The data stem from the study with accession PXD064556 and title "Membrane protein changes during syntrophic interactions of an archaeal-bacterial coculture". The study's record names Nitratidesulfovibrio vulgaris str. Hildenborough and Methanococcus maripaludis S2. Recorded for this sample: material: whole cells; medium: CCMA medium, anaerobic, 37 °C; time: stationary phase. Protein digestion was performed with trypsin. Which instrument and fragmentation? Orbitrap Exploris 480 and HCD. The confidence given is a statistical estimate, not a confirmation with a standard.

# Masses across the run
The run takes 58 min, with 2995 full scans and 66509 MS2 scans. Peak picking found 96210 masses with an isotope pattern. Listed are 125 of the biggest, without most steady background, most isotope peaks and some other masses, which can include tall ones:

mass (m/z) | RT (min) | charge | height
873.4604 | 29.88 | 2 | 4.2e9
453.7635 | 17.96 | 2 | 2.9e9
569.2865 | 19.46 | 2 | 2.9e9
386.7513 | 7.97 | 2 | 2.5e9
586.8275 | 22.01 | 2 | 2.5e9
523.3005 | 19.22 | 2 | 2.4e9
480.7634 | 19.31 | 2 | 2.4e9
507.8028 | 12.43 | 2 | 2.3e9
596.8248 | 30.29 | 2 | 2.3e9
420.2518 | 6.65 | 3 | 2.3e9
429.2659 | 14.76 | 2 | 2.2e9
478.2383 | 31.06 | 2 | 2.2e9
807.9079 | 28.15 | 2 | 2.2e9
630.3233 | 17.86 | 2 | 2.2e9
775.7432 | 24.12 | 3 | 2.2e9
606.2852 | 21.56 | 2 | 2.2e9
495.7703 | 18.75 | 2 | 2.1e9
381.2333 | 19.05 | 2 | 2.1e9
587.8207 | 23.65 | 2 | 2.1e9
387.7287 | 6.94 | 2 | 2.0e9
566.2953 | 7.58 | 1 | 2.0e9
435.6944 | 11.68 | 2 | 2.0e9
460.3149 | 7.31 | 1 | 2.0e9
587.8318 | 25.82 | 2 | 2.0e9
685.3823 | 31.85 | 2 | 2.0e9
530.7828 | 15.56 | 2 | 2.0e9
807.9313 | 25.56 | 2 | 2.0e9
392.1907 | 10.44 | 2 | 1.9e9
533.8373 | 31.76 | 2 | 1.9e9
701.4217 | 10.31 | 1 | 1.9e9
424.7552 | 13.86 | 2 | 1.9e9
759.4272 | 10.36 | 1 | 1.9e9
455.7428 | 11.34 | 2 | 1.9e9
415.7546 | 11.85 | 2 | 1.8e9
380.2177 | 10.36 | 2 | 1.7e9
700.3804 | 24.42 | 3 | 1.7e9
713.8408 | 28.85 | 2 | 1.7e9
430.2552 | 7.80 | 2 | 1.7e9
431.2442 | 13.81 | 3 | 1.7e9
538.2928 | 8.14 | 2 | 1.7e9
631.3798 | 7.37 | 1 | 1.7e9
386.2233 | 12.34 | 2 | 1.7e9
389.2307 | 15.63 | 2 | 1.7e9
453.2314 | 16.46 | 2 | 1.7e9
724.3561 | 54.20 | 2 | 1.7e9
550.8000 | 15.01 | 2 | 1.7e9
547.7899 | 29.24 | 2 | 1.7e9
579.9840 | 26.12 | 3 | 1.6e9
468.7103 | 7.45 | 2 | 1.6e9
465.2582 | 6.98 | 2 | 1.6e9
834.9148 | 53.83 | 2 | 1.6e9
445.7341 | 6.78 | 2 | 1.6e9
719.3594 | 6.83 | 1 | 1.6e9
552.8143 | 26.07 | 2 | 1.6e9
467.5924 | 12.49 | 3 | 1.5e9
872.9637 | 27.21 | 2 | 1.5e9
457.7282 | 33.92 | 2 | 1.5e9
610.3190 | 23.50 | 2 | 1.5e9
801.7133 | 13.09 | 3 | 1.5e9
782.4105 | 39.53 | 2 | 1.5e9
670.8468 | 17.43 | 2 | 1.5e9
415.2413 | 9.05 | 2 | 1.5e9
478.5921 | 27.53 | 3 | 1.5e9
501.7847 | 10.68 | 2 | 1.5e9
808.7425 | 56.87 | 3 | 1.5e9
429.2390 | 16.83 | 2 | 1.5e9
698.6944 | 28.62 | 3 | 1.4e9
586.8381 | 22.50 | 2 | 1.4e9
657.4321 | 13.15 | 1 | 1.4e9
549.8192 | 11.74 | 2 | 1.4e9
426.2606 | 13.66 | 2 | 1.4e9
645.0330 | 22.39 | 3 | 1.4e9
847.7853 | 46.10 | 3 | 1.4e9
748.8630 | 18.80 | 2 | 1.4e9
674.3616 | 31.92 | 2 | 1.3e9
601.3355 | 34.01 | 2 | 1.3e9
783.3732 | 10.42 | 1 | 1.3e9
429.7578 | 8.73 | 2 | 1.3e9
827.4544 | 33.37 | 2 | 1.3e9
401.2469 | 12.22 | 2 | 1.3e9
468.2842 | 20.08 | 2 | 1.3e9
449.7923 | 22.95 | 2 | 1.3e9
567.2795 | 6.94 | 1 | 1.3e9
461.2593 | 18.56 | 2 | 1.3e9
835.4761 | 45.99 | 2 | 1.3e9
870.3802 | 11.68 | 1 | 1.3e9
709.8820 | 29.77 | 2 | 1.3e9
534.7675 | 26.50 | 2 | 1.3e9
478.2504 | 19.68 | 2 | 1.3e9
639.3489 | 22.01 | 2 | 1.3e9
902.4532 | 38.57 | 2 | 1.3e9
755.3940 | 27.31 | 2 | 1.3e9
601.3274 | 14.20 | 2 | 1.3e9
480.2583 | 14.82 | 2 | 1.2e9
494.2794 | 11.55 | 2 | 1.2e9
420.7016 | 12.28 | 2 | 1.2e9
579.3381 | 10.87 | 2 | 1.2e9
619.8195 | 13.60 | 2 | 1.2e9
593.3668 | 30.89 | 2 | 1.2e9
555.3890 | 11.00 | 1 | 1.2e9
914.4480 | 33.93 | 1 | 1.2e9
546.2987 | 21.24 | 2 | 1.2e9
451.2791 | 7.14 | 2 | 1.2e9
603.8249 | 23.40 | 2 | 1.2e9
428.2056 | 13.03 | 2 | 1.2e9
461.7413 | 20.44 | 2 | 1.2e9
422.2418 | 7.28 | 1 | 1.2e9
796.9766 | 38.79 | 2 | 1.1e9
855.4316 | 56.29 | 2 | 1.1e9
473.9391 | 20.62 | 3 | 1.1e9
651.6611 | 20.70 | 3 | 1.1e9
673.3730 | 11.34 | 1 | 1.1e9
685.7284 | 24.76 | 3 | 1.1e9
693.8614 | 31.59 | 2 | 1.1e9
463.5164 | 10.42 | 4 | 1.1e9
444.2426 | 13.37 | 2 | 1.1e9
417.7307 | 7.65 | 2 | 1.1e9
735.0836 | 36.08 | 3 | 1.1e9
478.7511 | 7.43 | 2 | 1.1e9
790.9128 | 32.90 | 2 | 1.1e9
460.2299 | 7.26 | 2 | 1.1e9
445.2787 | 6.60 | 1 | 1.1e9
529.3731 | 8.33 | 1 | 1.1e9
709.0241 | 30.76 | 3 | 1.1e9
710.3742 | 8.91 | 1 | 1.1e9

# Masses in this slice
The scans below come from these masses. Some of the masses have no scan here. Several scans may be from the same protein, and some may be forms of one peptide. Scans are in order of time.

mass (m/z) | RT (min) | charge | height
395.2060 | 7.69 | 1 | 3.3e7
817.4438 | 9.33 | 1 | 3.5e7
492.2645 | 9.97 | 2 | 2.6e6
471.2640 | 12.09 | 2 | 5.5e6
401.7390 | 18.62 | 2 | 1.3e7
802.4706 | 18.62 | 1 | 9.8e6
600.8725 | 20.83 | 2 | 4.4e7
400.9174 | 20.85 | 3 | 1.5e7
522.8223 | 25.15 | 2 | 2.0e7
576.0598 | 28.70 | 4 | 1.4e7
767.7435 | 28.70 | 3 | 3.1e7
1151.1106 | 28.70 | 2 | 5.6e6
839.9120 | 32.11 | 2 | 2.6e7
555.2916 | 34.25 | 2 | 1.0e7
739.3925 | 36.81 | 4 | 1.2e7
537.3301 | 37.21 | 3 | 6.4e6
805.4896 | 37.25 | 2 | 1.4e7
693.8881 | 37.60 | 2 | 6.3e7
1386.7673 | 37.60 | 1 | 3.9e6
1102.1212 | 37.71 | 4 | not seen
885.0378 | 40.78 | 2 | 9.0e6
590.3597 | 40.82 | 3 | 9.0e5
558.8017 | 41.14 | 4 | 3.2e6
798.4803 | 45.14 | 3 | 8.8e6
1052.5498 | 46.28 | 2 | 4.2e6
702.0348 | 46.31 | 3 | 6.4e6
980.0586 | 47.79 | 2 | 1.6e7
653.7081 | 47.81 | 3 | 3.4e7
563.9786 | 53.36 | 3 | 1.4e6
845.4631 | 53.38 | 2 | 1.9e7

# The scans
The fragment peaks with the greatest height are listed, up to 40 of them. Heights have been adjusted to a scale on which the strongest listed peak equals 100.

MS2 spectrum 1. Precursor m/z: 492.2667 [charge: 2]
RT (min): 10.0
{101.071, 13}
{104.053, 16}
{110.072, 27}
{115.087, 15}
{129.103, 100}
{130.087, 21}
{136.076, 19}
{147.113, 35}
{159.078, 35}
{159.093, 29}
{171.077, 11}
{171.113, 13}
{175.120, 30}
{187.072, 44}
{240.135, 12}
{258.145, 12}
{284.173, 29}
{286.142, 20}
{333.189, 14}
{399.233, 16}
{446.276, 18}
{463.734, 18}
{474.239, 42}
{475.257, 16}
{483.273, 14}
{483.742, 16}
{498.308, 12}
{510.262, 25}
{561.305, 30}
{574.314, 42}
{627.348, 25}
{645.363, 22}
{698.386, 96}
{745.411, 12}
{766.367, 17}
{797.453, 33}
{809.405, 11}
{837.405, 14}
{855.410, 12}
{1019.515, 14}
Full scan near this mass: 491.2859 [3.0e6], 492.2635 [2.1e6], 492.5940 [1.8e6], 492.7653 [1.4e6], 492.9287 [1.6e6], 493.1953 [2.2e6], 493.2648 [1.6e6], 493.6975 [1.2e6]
Assigned peaks: y1 +K 147.113; y2 +H 284.173; y4 +TI 498.308; y5 +E 627.348; y6 +A 698.386; y7 +V 797.453; y7 2+ 399.233; b2 +DA 187.072; b3 +V 286.142; b8 837.405; y1-H2O 129.103; y1-NH3 130.087; a2 159.078; a3 258.145; int(AV) 171.113; imm H 110.072
Match: DAVAETIHK
Probability correct: 0.99

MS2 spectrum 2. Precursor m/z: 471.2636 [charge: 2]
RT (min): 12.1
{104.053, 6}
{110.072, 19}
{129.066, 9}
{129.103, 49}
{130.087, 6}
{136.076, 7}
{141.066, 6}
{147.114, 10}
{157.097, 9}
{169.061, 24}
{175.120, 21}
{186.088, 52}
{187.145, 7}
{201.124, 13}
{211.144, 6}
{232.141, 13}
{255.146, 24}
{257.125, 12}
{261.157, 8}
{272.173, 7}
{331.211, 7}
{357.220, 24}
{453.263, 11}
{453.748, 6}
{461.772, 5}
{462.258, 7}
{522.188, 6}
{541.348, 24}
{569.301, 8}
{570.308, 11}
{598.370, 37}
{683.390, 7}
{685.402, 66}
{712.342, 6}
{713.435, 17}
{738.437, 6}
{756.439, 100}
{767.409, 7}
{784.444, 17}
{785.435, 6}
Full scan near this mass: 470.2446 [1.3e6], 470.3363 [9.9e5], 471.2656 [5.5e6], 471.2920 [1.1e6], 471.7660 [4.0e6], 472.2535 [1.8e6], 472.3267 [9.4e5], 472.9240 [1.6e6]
Assigned peaks: y1 +R 175.120; y2 +G 232.141; y3 +V 331.211; y5 +PL 541.348; y6 +G 598.370; y7 +S 685.402; y8 +A 756.439; b2 +GQ 186.088; b3 +A 257.125; b9 767.409; b2-NH3 169.061; p-H2O 2+ 462.258; int(VG-CO) 129.103; int(VG) 157.097; int(PL) 211.144
Match: GQASGPLVGR
Probability correct: 0.99

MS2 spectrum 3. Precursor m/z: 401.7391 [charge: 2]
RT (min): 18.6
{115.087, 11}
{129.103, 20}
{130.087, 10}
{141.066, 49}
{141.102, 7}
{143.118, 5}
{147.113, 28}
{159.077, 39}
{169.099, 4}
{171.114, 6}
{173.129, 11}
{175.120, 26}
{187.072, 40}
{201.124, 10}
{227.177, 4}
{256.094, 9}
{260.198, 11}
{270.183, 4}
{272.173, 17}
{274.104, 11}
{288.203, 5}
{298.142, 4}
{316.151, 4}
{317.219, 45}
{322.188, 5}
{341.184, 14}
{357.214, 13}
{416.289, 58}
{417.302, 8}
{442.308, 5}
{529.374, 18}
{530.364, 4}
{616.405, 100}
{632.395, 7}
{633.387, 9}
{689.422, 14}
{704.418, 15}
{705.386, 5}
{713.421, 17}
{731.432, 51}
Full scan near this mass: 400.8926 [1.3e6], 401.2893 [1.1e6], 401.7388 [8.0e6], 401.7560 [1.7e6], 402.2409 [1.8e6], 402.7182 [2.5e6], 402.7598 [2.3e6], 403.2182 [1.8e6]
Assigned peaks: y1 +K 147.113; y2 +L 260.198; y3 +G 317.219; y4 +V 416.289; y5 +L 529.374; y6 +S 616.405; y7 +D 731.432; b2 +AD 187.072; b3 +S 274.104; y1-H2O 129.103; y1-NH3 130.087; y7-H2O 713.421; y7-H2O 2+ 357.214; b3-H2O 256.094; a2 159.077; int(GL-CO) 143.118; int(GL) 171.114; int(SL-CO) 173.129; int(SL) 201.124; int(LVG) 270.183; int(DSL-H2O) 298.142; int(DSL) 316.151
Match: ADSLVGLK
Probability correct: 0.99

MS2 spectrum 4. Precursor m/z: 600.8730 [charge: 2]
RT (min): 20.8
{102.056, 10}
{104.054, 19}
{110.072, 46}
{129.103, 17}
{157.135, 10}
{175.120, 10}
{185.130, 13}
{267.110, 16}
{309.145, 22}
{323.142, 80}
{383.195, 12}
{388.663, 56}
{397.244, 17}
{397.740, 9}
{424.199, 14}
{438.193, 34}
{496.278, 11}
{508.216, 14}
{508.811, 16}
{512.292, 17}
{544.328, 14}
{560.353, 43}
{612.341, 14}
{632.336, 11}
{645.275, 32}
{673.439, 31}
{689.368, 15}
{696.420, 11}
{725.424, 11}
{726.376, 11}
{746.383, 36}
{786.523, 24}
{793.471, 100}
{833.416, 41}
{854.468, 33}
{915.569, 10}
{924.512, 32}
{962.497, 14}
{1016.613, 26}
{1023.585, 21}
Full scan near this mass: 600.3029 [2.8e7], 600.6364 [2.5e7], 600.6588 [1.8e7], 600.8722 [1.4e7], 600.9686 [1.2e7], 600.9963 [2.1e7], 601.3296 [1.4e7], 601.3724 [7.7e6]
Assigned peaks: y1 +R 175.120; y5 560.353; y6 +L 673.439; y7 +L 786.523; y8 +E 915.569; y9 +T 1016.613; y9 2+ 508.811; y10 2+ +A 544.328; b2 +IA 185.130; a2 157.135; imm E 102.056
Match: IATELLGVTKR
Probability correct: 0.99
Probable co-eluting peptide: HEGPSHMVMPAIHLSR/3 at m/z 600.30, with b2 267.110; b5 508.216; y4 512.292; b6 645.275; y6 696.420; y7 793.471; y8 924.512; y9 1023.585

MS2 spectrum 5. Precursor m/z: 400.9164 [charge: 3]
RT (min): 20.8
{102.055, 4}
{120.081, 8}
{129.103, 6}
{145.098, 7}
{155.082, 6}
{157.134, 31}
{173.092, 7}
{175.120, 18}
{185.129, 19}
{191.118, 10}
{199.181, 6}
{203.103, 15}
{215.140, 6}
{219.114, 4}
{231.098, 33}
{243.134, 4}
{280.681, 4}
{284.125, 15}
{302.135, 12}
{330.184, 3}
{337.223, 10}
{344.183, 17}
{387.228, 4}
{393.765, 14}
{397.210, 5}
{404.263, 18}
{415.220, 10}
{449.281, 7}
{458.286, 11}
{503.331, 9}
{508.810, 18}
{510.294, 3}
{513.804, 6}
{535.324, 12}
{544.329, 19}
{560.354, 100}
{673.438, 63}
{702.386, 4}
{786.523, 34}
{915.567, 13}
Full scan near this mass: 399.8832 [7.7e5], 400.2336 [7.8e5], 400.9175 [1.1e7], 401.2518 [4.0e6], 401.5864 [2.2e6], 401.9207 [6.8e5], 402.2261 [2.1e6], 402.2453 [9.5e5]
The same neutral mass as scan 4, in a different charge state and at about the same time. Shared peaks include scan 4's b2, y1, y5, y6, y7, y8, y9 2+ and y10 2+.
Assigned peaks: y1 +R 175.120; y3 +TK 404.263; y4 +V 503.331; y5 +G 560.354; y5 2+ 280.681; y6 +L 673.438; y6 2+ 337.223; y7 +L 786.523; y7 2+ 393.765; y8 +E 915.567; y8 2+ 458.286; y9 2+ +T 508.810; y10 2+ +A 544.329; b2 +IA 185.129; b4 +TE 415.220; y8-H2O 2+ 449.281; y10-H2O 2+ 535.324; b4-H2O 397.210; b5-H2O 510.294; a2 157.134; a4 387.228; int(AT-CO) 145.098; int(AT-H2O) 155.082; int(AT) 173.092; int(TE-CO) 203.103; int(EL-CO) 215.140; int(TE) 231.098; int(EL) 243.134; int(ATE-H2O) 284.125; int(ATE) 302.135; int(TEL) 344.183; imm E 102.055
Match: IATELLGVTKR
Probability correct: 0.99

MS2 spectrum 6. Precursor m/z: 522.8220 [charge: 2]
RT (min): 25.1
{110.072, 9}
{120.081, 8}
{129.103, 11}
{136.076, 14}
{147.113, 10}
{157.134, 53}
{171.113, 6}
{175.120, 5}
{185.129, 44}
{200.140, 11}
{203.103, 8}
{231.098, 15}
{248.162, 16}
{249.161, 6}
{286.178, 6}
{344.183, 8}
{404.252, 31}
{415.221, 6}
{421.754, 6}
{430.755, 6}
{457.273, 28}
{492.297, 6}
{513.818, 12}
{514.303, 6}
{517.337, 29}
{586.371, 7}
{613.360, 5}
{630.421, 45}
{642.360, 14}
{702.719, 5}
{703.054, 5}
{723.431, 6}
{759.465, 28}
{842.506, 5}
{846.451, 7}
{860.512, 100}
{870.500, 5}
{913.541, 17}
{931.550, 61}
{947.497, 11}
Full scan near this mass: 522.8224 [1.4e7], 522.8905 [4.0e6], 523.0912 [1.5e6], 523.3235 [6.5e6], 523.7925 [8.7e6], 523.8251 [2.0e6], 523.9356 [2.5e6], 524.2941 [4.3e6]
Relative to scan 5, this peptide measures about 156.10 Da lighter. Recurring here: scan 5's b2 and b4. Shifted by that mass: scan 5's y3 to 248.162 (y2 here), y5 to 404.252 (y4 here), y6 to 517.337 (y5 here), y7 to 630.421 (y6 here), y8 to 759.465 (y7 here).
Assigned peaks: y1 +K 147.113; y2 +T 248.162; y4 +GV 404.252; y5 +L 517.337; y6 +L 630.421; y7 +E 759.465; y8 +T 860.512; y8 2+ 430.755; y9 +A 931.550; b2 +IA 185.129; b3 +T 286.178; b4 +E 415.221; y1-H2O 129.103; y8-H2O 842.506; y8-H2O 2+ 421.754; y9-H2O 913.541; y9-H2O 2+ 457.273; a2 157.134; p-H2O 2+ 513.818; p-NH3 2+ 514.303; int(LG) 171.113; int(TE-CO) 203.103; int(TE) 231.098; int(TEL) 344.183
Match: IATELLGVTK
Probability correct: 0.99

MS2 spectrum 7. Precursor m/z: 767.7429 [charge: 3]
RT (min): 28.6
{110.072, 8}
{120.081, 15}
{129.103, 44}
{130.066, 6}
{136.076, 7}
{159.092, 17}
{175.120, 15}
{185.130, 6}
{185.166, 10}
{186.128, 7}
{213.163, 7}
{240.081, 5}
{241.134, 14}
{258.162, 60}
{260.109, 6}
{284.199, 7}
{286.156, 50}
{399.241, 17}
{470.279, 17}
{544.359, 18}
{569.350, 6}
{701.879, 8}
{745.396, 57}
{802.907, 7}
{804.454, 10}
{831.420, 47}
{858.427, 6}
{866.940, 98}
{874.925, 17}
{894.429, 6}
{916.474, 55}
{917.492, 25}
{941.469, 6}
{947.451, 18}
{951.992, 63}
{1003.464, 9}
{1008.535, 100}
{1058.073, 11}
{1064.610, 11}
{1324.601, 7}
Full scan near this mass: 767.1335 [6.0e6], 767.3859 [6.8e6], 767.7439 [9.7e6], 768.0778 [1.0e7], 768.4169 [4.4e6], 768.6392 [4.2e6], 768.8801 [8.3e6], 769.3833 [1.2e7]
Assigned peaks: y1 +R 175.120; y5 544.359; y12 2+ 701.879; y13 2+ +S 745.396; y14 2+ +D 802.907; y15 2+ +G 831.420; y16 2+ +A 866.940; y17 2+ +V 916.474; y18 2+ +A 951.992; y19 2+ +L 1008.535; y20 2+ +V 1058.073; b2 +WV 286.156; b3 +L 399.241; b4 +A 470.279; b5 +V 569.350; y16-NH3 2+ 858.427; a2 258.162; int(LA) 185.130; int(VL-CO) 185.166; int(VL) 213.163; int(VLA) 284.199; imm Y 136.076; imm W 159.092
Match: WVLAVAGDSPYTRPEDLAGKR
Probability correct: 0.99

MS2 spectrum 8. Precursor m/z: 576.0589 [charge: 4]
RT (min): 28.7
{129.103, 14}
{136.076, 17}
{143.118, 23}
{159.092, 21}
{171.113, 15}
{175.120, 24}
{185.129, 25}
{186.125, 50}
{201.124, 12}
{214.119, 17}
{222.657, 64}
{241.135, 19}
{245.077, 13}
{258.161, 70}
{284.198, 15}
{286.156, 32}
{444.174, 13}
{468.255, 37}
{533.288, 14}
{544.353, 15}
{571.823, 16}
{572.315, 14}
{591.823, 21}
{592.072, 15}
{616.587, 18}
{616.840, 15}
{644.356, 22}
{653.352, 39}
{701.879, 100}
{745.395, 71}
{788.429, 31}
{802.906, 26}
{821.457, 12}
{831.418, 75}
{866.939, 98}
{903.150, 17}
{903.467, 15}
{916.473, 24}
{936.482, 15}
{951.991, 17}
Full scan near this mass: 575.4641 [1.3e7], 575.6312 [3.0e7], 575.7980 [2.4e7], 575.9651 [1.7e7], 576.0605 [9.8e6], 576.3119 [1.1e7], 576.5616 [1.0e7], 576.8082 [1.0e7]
Same neutral mass as scan 7, in a different charge state and at about the same time. The peaks in common include that scan's y5, y12 2+, y13 2+, y14 2+, y15 2+, y16 2+, y17 2+ and y18 2+.
Assigned peaks: y1 +R 175.120; y5 544.353; y7 +ED 788.429; y10 2+ +TRP 571.823; y11 2+ +Y 653.352; y12 2+ +P 701.879; y12 3+ 468.255; y13 2+ +S 745.395; y14 2+ +D 802.906; y15 2+ +G 831.418; y16 2+ +A 866.939; y17 2+ +V 916.473; y18 2+ +A 951.991; b2 +WV 286.156; a2 258.161; int(AV-CO) 143.118; int(AV) 171.113; int(LA) 185.129; int(GK) 186.125; int(ED) 245.077; int(VLA) 284.198; imm Y 136.076; imm W 159.092
Match: WVLAVAGDSPYTRPEDLAGKR
Probability correct: 0.99

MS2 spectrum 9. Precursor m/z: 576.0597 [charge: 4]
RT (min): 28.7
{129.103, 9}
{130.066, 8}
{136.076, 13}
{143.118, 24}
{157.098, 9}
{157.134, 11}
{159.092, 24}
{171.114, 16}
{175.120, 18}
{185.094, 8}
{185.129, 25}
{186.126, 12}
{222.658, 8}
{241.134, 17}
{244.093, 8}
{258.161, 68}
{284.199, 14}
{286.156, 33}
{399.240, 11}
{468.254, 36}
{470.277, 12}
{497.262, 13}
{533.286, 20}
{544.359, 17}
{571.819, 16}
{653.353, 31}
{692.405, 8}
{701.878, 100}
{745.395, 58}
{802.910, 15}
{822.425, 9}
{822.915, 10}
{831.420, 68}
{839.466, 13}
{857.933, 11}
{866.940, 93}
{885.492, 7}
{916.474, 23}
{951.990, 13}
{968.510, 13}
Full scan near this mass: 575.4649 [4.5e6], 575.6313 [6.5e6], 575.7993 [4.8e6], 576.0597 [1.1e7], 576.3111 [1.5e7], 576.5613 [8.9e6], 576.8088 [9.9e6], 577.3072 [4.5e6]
The same neutral mass as scan 7, at another charge and at about the same time. Shared peaks include scan 7's y5, y12 2+, y13 2+, y14 2+, y15 2+, y16 2+, y17 2+ and y18 2+.
Assigned peaks: y1 +R 175.120; y5 544.359; y10 2+ 571.819; y11 2+ +Y 653.353; y12 2+ +P 701.878; y12 3+ 468.254; y13 2+ +S 745.395; y13 3+ 497.262; y14 2+ +D 802.910; y15 2+ +G 831.420; y16 2+ +A 866.940; y17 2+ +V 916.474; y18 2+ +A 951.990; b2 +WV 286.156; b3 +L 399.240; b4 +A 470.277; y16-H2O 2+ 857.933; a2 258.161; int(AV-CO) 143.118; int(SP-CO) 157.098; int(LA-CO) 157.134; int(AV) 171.114; int(SP) 185.094; int(LA) 185.129; int(GK) 186.126; int(AGD) 244.093; int(VLA) 284.199; imm Y 136.076; imm W 159.092
Match: WVLAVAGDSPYTRPEDLAGKR
Probability correct: 0.99

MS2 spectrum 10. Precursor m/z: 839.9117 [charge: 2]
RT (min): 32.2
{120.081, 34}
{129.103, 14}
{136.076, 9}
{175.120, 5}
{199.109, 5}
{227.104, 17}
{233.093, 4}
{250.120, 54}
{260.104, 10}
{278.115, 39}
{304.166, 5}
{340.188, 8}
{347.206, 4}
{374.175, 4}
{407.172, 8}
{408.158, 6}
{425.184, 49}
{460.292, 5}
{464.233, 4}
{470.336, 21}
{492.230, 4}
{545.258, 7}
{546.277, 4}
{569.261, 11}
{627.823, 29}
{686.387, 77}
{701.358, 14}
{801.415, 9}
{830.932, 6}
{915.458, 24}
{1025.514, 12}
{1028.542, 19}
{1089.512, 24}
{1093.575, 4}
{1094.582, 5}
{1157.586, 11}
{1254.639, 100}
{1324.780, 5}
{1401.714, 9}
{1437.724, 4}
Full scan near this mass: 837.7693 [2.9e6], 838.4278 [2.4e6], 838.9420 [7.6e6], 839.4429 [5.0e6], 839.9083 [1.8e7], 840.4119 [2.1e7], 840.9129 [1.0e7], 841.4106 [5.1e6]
Assigned peaks: y1 +R 175.120; y3 +TA 347.206; y4 +L 460.292; y6 +PE 686.387; y7 +D 801.415; y8 +N 915.458; y9 +I 1028.542; y10 +E 1157.586; y11 +P 1254.639; y11 2+ 627.823; y12 +F 1401.714; y12 2+ 701.358; b2 +NY 278.115; b3 +F 425.184; b2-H2O 260.104; b3-H2O 407.172; b3-NH3 408.158; a2 250.120; int(PE-CO) 199.109; int(PE) 227.104; int(PEI) 340.188; int(FPE) 374.175; int(PEIND) 569.261; imm F 120.081; imm Y 136.076
Match: NYFPEINDPELTAR
Probability correct: 0.99

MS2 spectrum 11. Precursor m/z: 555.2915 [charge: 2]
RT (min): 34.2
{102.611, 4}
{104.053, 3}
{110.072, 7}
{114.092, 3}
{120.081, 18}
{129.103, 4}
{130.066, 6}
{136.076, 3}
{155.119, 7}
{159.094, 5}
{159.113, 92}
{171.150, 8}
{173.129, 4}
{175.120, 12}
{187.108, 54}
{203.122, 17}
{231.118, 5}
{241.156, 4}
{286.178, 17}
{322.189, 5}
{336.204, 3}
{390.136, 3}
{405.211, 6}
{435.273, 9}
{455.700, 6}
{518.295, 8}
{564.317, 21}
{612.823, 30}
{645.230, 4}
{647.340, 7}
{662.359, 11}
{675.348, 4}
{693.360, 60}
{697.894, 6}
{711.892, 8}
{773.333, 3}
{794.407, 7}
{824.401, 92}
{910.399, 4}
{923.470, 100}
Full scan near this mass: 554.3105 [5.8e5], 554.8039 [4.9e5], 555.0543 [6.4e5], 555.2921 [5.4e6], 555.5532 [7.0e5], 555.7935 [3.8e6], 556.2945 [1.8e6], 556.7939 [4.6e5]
Assigned peaks: y1 +R 175.120; y2 +F 322.189; y3 +L 435.273; y4 +E 564.317; y5 +E 693.360; y6 +M 824.401; y7 +V 923.470; b2 +SV 187.108; b3 +V 286.178; y5-H2O 675.348; a2 159.113; int(VM-CO) 203.122; int(VM) 231.118; int(MEE) 390.136; imm M 104.053; imm F 120.081
Match: SVVMEELFR
Probability correct: 0.99

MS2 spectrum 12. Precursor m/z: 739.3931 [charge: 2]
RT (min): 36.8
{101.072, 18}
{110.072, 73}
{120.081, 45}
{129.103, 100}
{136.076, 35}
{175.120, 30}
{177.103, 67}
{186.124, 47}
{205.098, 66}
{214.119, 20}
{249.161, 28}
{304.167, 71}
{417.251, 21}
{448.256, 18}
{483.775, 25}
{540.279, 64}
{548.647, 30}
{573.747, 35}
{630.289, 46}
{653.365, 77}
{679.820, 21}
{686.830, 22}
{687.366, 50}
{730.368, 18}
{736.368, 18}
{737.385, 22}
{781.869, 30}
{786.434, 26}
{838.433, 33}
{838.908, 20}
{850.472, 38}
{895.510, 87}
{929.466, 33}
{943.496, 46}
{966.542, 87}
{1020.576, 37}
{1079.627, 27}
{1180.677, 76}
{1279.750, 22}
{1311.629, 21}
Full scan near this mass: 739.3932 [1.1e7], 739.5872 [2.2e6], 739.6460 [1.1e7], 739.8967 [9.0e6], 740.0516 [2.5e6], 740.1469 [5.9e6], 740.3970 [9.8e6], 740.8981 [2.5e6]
Assigned peaks: y6 737.385; y7 +I 850.472; y9 +GI 1020.576; y1-H2O 129.103; p-H2O 2+ 730.368; imm Y 136.076
Match: EAGAEGIIEYALNK
Probability correct: 0.60
Probable co-eluting peptide: GFVLLDHEEDGVHNLVTIAGGKLTTYR/4 at m/z 739.39, with y1 175.120; b2 205.098; b3 304.167; b4 417.251; y4 540.279; y5 653.365; y9 966.542; y10 1079.627; b12 1311.629

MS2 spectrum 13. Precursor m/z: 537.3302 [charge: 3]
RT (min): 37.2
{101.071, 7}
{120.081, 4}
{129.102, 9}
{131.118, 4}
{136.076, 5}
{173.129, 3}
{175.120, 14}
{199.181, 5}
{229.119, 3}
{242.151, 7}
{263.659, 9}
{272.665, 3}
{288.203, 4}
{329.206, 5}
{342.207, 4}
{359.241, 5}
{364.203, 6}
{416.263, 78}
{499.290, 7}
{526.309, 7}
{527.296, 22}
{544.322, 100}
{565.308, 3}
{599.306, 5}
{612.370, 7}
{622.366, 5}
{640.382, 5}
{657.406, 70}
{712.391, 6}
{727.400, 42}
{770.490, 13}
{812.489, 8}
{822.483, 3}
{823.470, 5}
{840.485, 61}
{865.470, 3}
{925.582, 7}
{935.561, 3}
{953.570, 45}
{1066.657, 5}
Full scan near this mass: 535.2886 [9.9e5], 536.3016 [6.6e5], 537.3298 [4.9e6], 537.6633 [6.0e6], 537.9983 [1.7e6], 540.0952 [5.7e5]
Assigned peaks: y1 +R 175.120; y2 +L 288.203; y3 +A 359.241; y4 +G 416.263; y5 +Q 544.322; y5 2+ 272.665; y6 +L 657.406; y6 2+ 329.206; y7 +L 770.490; b4 499.290; b5 +I 612.370; b6 +D 727.400; b6 2+ 364.203; b7 +L 840.485; b8 +L 953.570; b9 +L 1066.657; y5-NH3 527.296; y6-NH3 640.382; b8-H2O 935.561; a7 812.489; int(ID) 229.119; int(QI) 242.151; imm Q 101.071
Match: KIEQIDLLLQGALR
Probability correct: 0.99

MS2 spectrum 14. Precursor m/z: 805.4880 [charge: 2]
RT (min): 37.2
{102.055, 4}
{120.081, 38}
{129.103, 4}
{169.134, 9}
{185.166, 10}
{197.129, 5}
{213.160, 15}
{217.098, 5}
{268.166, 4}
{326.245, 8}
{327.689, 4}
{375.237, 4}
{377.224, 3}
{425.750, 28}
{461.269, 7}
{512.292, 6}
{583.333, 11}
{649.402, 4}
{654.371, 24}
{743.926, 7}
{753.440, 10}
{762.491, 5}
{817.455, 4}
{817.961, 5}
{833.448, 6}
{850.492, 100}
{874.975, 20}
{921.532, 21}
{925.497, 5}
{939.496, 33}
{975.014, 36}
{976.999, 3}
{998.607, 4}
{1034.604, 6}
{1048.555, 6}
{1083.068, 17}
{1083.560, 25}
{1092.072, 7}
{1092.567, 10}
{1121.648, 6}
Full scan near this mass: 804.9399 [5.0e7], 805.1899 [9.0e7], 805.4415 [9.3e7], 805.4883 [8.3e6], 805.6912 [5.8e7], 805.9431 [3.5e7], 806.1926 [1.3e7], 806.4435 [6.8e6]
Assigned peaks: y9 998.607; imm E 102.055
Match: KIEQIDLLLQGALR
Probability correct: 0.60
Probable co-eluting peptide: VLIVSHLGRPVEGEFDEAFSLAPVAAHLSR/4 at m/z 804.94, with b2 213.160; b3 326.245; y3 375.237; y4 512.292; y5 583.333; b6 649.402; y6 654.371; y7 753.440; b7 762.491; y8 850.492; y9 921.532; y10 1034.604; y11 1121.648

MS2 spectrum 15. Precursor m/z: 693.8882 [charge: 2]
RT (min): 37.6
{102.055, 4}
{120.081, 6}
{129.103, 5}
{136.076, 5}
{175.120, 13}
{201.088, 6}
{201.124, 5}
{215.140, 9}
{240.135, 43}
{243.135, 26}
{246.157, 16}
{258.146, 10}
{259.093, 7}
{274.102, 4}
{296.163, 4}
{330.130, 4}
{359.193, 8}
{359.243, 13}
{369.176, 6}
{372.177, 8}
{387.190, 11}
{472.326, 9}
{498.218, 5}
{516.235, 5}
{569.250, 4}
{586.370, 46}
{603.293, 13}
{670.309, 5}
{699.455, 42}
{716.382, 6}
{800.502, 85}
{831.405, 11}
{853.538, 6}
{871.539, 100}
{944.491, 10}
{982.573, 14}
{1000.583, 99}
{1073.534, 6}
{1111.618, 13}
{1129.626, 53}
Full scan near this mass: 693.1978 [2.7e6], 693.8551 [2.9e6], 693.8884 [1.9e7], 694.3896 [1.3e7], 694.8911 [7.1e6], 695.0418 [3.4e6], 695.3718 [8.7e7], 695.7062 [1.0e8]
Assigned peaks: y1 +R 175.120; y2 +A 246.157; y3 +L 359.243; y4 +L 472.326; y5 +N 586.370; y6 +I 699.455; y7 +T 800.502; y8 +A 871.539; y9 +E 1000.583; y10 +E 1129.626; b3 +GSL 258.146; b4 +E 387.190; b5 +E 516.235; y9-H2O 982.573; y10-H2O 1111.618; b3-H2O 240.135; b4-H2O 369.176; b5-H2O 498.218; b7-H2O 670.309; a4 359.193; int(EA) 201.088; int(SL) 201.124; int(TI) 215.140; int(LE) 243.135; int(EE) 259.093; int(EEA) 330.130; int(LEE) 372.177; imm E 102.055
Match: GSLEEATINLLAR
Probability correct: 0.99

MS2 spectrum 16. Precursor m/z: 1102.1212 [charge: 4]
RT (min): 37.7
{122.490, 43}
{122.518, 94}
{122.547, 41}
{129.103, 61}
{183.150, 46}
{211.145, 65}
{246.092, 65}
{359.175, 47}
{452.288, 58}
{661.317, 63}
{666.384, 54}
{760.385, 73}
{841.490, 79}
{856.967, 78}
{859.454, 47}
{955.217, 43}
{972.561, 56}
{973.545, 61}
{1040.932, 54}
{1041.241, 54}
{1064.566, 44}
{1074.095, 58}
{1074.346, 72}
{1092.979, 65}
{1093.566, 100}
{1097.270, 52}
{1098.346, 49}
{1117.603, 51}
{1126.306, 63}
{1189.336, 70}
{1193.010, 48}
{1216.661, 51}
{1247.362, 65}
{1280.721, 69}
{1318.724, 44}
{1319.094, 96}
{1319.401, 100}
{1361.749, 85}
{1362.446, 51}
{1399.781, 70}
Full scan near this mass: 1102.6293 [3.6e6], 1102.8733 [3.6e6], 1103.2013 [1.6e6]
Assigned peaks: no ion series assigned
Match: no confident match

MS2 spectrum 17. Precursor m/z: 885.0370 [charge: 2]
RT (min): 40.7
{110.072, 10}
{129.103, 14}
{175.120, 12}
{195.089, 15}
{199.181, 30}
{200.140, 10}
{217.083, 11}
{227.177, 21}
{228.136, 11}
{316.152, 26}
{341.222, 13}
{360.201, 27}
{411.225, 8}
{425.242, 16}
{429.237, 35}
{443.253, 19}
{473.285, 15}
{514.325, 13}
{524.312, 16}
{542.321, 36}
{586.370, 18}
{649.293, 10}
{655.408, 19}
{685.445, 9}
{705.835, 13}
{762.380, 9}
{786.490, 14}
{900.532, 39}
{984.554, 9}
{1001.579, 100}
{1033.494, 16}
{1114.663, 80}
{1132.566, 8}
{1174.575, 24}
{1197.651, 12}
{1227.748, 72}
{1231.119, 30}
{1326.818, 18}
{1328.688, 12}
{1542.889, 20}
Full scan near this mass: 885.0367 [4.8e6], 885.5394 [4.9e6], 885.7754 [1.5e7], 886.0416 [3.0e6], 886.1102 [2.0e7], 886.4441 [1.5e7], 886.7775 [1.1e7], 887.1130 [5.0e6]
Assigned peaks: y1 +R 175.120; y3 +AN 360.201; y4 +I 473.285; y5 +L 586.370; y6 +V 685.445; y7 +T 786.490; y8 +N 900.532; y9 +T 1001.579; y10 +L 1114.663; y11 +L 1227.748; y12 +V 1326.818; y14 +SE 1542.889; b2 +II 227.177; b4 +SE 443.253; b5 +V 542.321; b6 +L 655.408; y9-NH3 984.554; b4-H2O 425.242; b5-H2O 524.312; a2 199.181; a5 514.325; int(SE) 217.083; int(SEV) 316.152; int(ISEV) 429.237
Match: IISEVLLTNTVLIANR
Probability correct: 0.99

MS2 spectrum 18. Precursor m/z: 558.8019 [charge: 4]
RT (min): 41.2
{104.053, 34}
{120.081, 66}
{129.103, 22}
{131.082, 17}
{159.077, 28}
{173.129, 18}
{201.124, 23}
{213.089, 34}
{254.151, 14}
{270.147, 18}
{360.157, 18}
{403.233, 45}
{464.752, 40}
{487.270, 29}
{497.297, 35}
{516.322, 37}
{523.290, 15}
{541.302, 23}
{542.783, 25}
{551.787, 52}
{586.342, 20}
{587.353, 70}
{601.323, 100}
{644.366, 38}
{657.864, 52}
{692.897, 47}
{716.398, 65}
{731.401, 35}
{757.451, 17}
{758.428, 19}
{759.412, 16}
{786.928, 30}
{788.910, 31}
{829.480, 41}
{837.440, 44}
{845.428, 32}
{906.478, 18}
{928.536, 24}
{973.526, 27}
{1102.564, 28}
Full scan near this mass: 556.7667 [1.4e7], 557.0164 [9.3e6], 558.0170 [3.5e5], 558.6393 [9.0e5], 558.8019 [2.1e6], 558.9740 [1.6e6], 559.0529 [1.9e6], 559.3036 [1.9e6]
Assigned peaks: y4 497.297; y5 +F 644.366; y6 +L 757.451; y8 +SE 973.526; y8 2+ 487.270; y9 +E 1102.564; y9 2+ 551.787; y10 2+ +V 601.323; y11 2+ +L 657.864; y12 2+ +F 731.401; y13 2+ +D 788.910; y14 2+ +P 837.440; b2 +AS 159.077; y1-H2O 129.103; y9-H2O 2+ 542.783; b3-H2O 254.151; b6-H2O 541.302; a2 131.082; int(SL-CO) 173.129; int(SL) 201.124; int(PD) 213.089; int(PDF) 360.157; imm F 120.081
Match: ASLSSLPDFLVESELFGHRK
Probability correct: 0.99

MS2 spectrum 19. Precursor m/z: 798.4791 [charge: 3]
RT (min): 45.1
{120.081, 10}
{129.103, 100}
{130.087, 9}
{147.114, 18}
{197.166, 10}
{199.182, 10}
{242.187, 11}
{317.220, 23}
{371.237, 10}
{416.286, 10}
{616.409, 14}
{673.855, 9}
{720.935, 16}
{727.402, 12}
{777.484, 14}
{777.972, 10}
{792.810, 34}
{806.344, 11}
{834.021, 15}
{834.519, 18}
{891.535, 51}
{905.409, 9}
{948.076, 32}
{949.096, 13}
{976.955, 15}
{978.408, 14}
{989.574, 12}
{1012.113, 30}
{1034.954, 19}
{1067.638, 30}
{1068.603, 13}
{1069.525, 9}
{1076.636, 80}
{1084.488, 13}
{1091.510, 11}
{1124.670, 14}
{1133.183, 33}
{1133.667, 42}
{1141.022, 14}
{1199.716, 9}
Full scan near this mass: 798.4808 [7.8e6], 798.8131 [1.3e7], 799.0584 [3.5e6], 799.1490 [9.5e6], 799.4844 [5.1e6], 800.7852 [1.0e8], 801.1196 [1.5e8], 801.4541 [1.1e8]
Against scan 13, the neutral mass is about 783.45 Da heavier. Shared peaks include scan 13's b6. Shifted by that mass, divided by the ion's charge: that scan's y4 to 1199.716 (y12 here), y6 2+ to 720.935 (y14 2+ here).
Assigned peaks: y1 +K 147.114; y3 +GL 317.220; y4 +V 416.286; y6 +SL 616.409; y12 1199.716; y14 2+ +LQ 720.935; y15 2+ +L 777.484; y16 2+ +L 834.021; y17 2+ +D 891.535; y18 2+ +I 948.076; y19 2+ +Q 1012.113; y20 2+ +E 1076.636; y21 2+ +I 1133.183; b2 +KI 242.187; b3 +E 371.237; b6 +QID 727.402; b18 2+ 989.574; b20 2+ +VG 1067.638; y1-H2O 129.103; y1-NH3 130.087; y11-H2O 1124.670; p-NH3 3+ 792.810; y16 2+ isotope 834.519
Match: KIEQIDLLLQGALRADSLVGLK
Probability correct: 0.99

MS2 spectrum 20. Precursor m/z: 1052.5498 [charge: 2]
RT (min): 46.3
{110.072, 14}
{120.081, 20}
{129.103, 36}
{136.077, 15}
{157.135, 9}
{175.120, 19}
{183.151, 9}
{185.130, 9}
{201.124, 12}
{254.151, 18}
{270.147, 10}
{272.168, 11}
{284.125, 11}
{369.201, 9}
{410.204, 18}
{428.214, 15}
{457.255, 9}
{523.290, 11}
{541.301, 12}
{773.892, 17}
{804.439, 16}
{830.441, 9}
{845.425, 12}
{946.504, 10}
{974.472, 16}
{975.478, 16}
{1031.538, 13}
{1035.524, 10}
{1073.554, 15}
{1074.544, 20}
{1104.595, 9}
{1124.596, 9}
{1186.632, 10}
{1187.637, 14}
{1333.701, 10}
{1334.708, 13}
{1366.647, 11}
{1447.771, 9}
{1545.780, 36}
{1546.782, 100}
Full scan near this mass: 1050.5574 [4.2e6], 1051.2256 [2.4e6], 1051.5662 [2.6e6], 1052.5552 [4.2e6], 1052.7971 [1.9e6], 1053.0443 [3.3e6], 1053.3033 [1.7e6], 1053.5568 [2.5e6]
Against scan 18, the neutral mass is about 128.09 Da lighter. Shifted by that mass: that scan's y4 to 369.201 (y3 here), y8 to 845.425 (y7 here), y9 to 974.472 (y8 here).
Assigned peaks: y1 +R 175.120; y3 +GH 369.201; y7 845.425; y8 +E 974.472; y9 +V 1073.554; y10 +L 1186.632; y11 +F 1333.701; y13 +PD 1545.780; b3 +ASL 272.168; b10 1031.538; b3-H2O 254.151; b5-H2O 428.214; b6-H2O 541.301; imm H 110.072; imm F 120.081; y8 isotope 975.478; y10 isotope 1187.637; y11 isotope 1334.708
Match: ASLSSLPDFLVESELFGHR
Probability correct: 0.90

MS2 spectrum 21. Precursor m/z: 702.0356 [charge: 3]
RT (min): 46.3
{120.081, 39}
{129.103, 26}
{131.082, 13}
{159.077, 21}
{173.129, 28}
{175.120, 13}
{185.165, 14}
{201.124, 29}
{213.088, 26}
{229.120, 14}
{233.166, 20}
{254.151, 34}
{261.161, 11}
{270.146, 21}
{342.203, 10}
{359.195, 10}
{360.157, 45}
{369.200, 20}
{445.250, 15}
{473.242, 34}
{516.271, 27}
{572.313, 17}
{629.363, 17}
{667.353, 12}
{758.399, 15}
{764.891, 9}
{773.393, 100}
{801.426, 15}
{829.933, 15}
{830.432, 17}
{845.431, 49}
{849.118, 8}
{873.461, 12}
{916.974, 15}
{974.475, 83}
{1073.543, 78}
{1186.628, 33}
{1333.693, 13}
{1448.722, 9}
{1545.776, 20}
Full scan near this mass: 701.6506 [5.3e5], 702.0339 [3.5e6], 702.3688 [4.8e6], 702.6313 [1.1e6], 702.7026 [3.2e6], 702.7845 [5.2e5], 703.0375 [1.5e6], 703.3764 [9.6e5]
Same neutral mass as scan 20, at another charge and at about the same time. Recurring here: that scan's y1, y3, y7, y8, y9, y10, y11 and y13.
Assigned peaks: y1 +R 175.120; y3 +GH 369.200; y4 +F 516.271; y6 +EL 758.399; y7 +S 845.431; y8 +E 974.475; y9 +V 1073.543; y10 +L 1186.628; y11 +F 1333.693; y11 2+ 667.353; y12 +D 1448.722; y13 +P 1545.776; y13 2+ 773.393; y14 2+ +L 829.933; y16 2+ +SS 916.974; b2 +AS 159.077; b4 +LS 359.195; b3-H2O 254.151; a2 131.082; int(SL-CO) 173.129; int(SL) 201.124; int(PD) 213.088; int(VE) 229.120; int(FL-CO) 233.166; int(FL) 261.161; int(LVE) 342.203; int(PDF) 360.157; int(LPDF) 473.242; int(PDFLV) 572.313; imm F 120.081; y14 2+ isotope 830.432
Match: ASLSSLPDFLVESELFGHR
Probability correct: 0.99

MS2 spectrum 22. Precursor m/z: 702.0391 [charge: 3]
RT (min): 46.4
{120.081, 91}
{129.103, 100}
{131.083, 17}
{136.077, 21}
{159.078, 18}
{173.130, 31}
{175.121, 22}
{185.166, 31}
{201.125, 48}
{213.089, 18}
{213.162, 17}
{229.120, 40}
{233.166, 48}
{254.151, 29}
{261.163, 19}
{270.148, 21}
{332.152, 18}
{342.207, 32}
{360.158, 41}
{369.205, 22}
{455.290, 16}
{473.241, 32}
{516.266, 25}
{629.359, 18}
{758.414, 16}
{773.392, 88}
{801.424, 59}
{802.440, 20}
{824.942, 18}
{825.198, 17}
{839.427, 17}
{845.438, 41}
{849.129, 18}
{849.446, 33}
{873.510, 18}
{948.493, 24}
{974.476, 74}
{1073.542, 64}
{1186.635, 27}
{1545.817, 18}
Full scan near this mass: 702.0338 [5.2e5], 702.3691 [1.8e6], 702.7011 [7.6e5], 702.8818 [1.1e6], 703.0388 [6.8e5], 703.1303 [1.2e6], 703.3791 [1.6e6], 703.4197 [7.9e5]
Same neutral mass as scan 20, in a different charge state and at about the same time. Recurring here: scan 20's y1, y3, y7, y8, y9 and y10.
Assigned peaks: y1 +R 175.121; y3 +GH 369.205; y4 +F 516.266; y5 +L 629.359; y6 +E 758.414; y7 +S 845.438; y8 +E 974.476; y9 +V 1073.542; y10 +L 1186.635; y13 2+ +PDF 773.392; b2 +AS 159.078; b3-H2O 254.151; a2 131.083; int(SL-CO) 173.130; int(LV-CO) 185.166; int(SL) 201.125; int(PD) 213.089; int(LV) 213.162; int(VE) 229.120; int(FL-CO) 233.166; int(FL) 261.163; int(LVE) 342.207; int(PDF) 360.158; int(LPDF) 473.241; imm F 120.081
Match: ASLSSLPDFLVESELFGHR
Probability correct: 0.90

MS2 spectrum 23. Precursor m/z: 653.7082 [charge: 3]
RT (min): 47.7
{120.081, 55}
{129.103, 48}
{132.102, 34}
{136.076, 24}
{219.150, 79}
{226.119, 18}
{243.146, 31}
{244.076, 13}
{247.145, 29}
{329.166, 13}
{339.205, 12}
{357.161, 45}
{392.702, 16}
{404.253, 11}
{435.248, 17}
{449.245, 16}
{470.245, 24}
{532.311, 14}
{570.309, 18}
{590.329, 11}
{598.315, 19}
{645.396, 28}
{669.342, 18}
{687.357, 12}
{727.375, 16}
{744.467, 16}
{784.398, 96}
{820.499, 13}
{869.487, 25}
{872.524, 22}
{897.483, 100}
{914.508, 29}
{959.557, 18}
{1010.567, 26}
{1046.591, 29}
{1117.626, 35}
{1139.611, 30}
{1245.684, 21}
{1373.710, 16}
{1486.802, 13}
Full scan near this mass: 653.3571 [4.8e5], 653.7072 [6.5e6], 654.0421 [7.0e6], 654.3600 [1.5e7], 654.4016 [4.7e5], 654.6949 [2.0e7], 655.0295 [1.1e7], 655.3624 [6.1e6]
Assigned peaks: y1 +I 132.102; y7 820.499; b7 727.375; b8 +G 784.398; b8 2+ 392.702; b9 +I 897.483; b9 2+ 449.245; b10 +I 1010.567; b11 +E 1139.611; b11 2+ 570.309; b13 +YA 1373.710; b13 2+ 687.357; b14 +L 1486.802; b17 2+ +NKV 914.508; a9 869.487; int(NK) 243.146; imm Y 136.076
Match: LREAGAEGIIEYALNKVI
Probability correct: 0.90

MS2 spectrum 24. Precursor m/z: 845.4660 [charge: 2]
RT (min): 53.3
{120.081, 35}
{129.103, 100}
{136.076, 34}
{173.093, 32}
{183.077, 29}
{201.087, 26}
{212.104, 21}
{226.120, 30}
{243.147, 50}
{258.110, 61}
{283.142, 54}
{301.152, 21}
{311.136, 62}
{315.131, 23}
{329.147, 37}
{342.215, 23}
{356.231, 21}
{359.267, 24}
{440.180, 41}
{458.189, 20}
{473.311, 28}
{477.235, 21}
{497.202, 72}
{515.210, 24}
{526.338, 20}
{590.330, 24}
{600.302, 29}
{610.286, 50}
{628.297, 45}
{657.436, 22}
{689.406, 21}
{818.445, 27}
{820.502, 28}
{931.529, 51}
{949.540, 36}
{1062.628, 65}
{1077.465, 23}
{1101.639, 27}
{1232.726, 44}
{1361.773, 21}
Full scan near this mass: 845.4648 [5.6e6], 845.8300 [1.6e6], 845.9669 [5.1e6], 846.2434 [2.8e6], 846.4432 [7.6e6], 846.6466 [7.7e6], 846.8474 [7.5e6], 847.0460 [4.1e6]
Against scan 23, this peptide measures about 269.19 Da lighter. Shared peaks include that scan's y7. Shifted by that mass: scan 23's b7 to 458.189 (b5 here), b8 to 515.210 (b6 here), b9 to 628.297 (b7 here).
Assigned peaks: y3 +KVI 359.267; y4 +N 473.311; y6 +AL 657.436; y7 +Y 820.502; y8 +E 949.540; y9 +I 1062.628; y11 +GI 1232.726; y12 +E 1361.773; b2 +EA 201.087; b3 +G 258.110; b4 +A 329.147; b5 +E 458.189; b6 +G 515.210; b7 +I 628.297; y8-H2O 931.529; b2-H2O 183.077; b4-H2O 311.136; b5-H2O 440.180; b6-H2O 497.202; b7-H2O 610.286; a2 173.093; a4 301.152; a7 600.302; int(NK) 243.147; int(GAEG) 315.131; int(NKV) 342.215; int(LNK) 356.231; int(IEYA) 477.235; imm Y 136.076
Match: EAGAEGIIEYALNKVI
Probability correct: 0.99

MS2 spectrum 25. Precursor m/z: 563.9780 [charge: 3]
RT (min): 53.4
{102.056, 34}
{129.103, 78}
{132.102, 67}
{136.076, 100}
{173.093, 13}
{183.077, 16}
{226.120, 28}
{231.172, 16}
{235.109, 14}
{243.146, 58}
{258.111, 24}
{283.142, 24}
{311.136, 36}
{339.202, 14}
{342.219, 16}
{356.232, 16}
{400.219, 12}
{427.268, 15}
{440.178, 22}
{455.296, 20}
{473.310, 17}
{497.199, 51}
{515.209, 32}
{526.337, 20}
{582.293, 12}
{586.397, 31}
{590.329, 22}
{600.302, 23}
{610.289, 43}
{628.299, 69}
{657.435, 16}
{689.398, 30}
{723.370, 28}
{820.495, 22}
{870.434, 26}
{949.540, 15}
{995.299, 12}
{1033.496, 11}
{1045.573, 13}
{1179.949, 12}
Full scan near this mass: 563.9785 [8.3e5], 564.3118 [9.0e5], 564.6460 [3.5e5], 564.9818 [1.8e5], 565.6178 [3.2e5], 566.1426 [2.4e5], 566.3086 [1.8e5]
The same neutral mass as scan 24, in a different charge state and at about the same time. Recurring here: that scan's b3, b6, b7, y4, y6, y7 and y8.
Assigned peaks: y1 +I 132.102; y2 +V 231.172; y4 +NK 473.310; y5 +L 586.397; y6 +A 657.435; y7 +Y 820.495; y8 +E 949.540; b3 +EAG 258.111; b6 +AEG 515.209; b7 +I 628.299; b9 +IE 870.434; b10 +Y 1033.496; b2-H2O 183.077; b4-H2O 311.136; b5-H2O 440.178; b6-H2O 497.199; b7-H2O 610.289; b8-H2O 723.370; a1 102.056; a2 173.093; a7 600.302; int(YA) 235.109; int(NK) 243.146; int(LNK) 356.232; int(ALNK) 427.268; imm Y 136.076
Match: EAGAEGIIEYALNKVI
Probability correct: 0.99

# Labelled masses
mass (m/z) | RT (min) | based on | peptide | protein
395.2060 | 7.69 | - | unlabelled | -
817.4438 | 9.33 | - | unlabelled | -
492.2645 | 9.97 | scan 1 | DAVAETIHK | Sigma-54 dependent transcriptional regulator (Q726Z6)
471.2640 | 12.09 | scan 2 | GQASGPLVGR | Sigma-54 dependent transcriptional regulator (Q726Z6)
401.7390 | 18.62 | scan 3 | ADSLVGLK | hisG
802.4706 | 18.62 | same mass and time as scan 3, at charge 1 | ADSLVGLK | hisG
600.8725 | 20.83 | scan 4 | IATELLGVTKR | hisG
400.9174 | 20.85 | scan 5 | IATELLGVTKR | hisG
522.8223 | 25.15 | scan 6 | IATELLGVTK | hisG
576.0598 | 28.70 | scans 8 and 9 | WVLAVAGDSPYTRPEDLAGKR | hisG
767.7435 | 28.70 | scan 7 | WVLAVAGDSPYTRPEDLAGKR | hisG
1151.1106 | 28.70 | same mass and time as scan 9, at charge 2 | WVLAVAGDSPYTRPEDLAGKR | hisG
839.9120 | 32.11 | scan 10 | NYFPEINDPELTAR | hisG
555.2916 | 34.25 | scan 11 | SVVMEELFR | Sigma-54 dependent transcriptional regulator (Q726Z6)
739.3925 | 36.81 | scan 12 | EAGAEGIIEYALNK (uncertain) | hisG, if the peptide is right
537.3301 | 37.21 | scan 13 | KIEQIDLLLQGALR | hisG
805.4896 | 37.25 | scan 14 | KIEQIDLLLQGALR (uncertain) | hisG, if the peptide is right
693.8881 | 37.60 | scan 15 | GSLEEATINLLAR | hisG
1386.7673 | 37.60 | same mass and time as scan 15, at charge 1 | GSLEEATINLLAR | hisG
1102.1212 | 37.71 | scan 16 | unlabelled | -
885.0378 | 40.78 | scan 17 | IISEVLLTNTVLIANR | hisG
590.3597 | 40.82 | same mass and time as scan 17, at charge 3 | IISEVLLTNTVLIANR | hisG
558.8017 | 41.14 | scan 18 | ASLSSLPDFLVESELFGHRK | Sigma-54 dependent transcriptional regulator (Q726Z6)
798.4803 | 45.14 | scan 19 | KIEQIDLLLQGALRADSLVGLK | hisG
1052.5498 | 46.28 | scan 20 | ASLSSLPDFLVESELFGHR | Sigma-54 dependent transcriptional regulator (Q726Z6)
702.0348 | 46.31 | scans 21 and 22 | ASLSSLPDFLVESELFGHR | Sigma-54 dependent transcriptional regulator (Q726Z6)
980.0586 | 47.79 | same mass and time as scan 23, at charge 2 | LREAGAEGIIEYALNKVI | hisG
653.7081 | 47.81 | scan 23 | LREAGAEGIIEYALNKVI | hisG
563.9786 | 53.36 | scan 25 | EAGAEGIIEYALNKVI | hisG
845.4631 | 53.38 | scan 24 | EAGAEGIIEYALNKVI | hisG

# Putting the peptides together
- Scans 1, 2, 11, 18, 20, 21 and 22: 5 peptides of Sigma-54 dependent transcriptional regulator (DVU_2960, Q726Z6, Nitratidesulfovibrio vulgaris). These scans cover residues 148-166, 189-197 and 209-228 of its 474 residues.
- Scans 3, 4, 5, 6, 7, 8, 9, 10, 13, 15, 17, 19, 23, 24 and 25: 11 peptides of ATP phosphoribosyltransferase (hisG, P62364, Nitratidesulfovibrio vulgaris). These scans cover residues 14-26, 37-50, 101-132, 179-194, 205-226 and 276-293 of its 293 residues. Scans 12 and 14 may belong here too.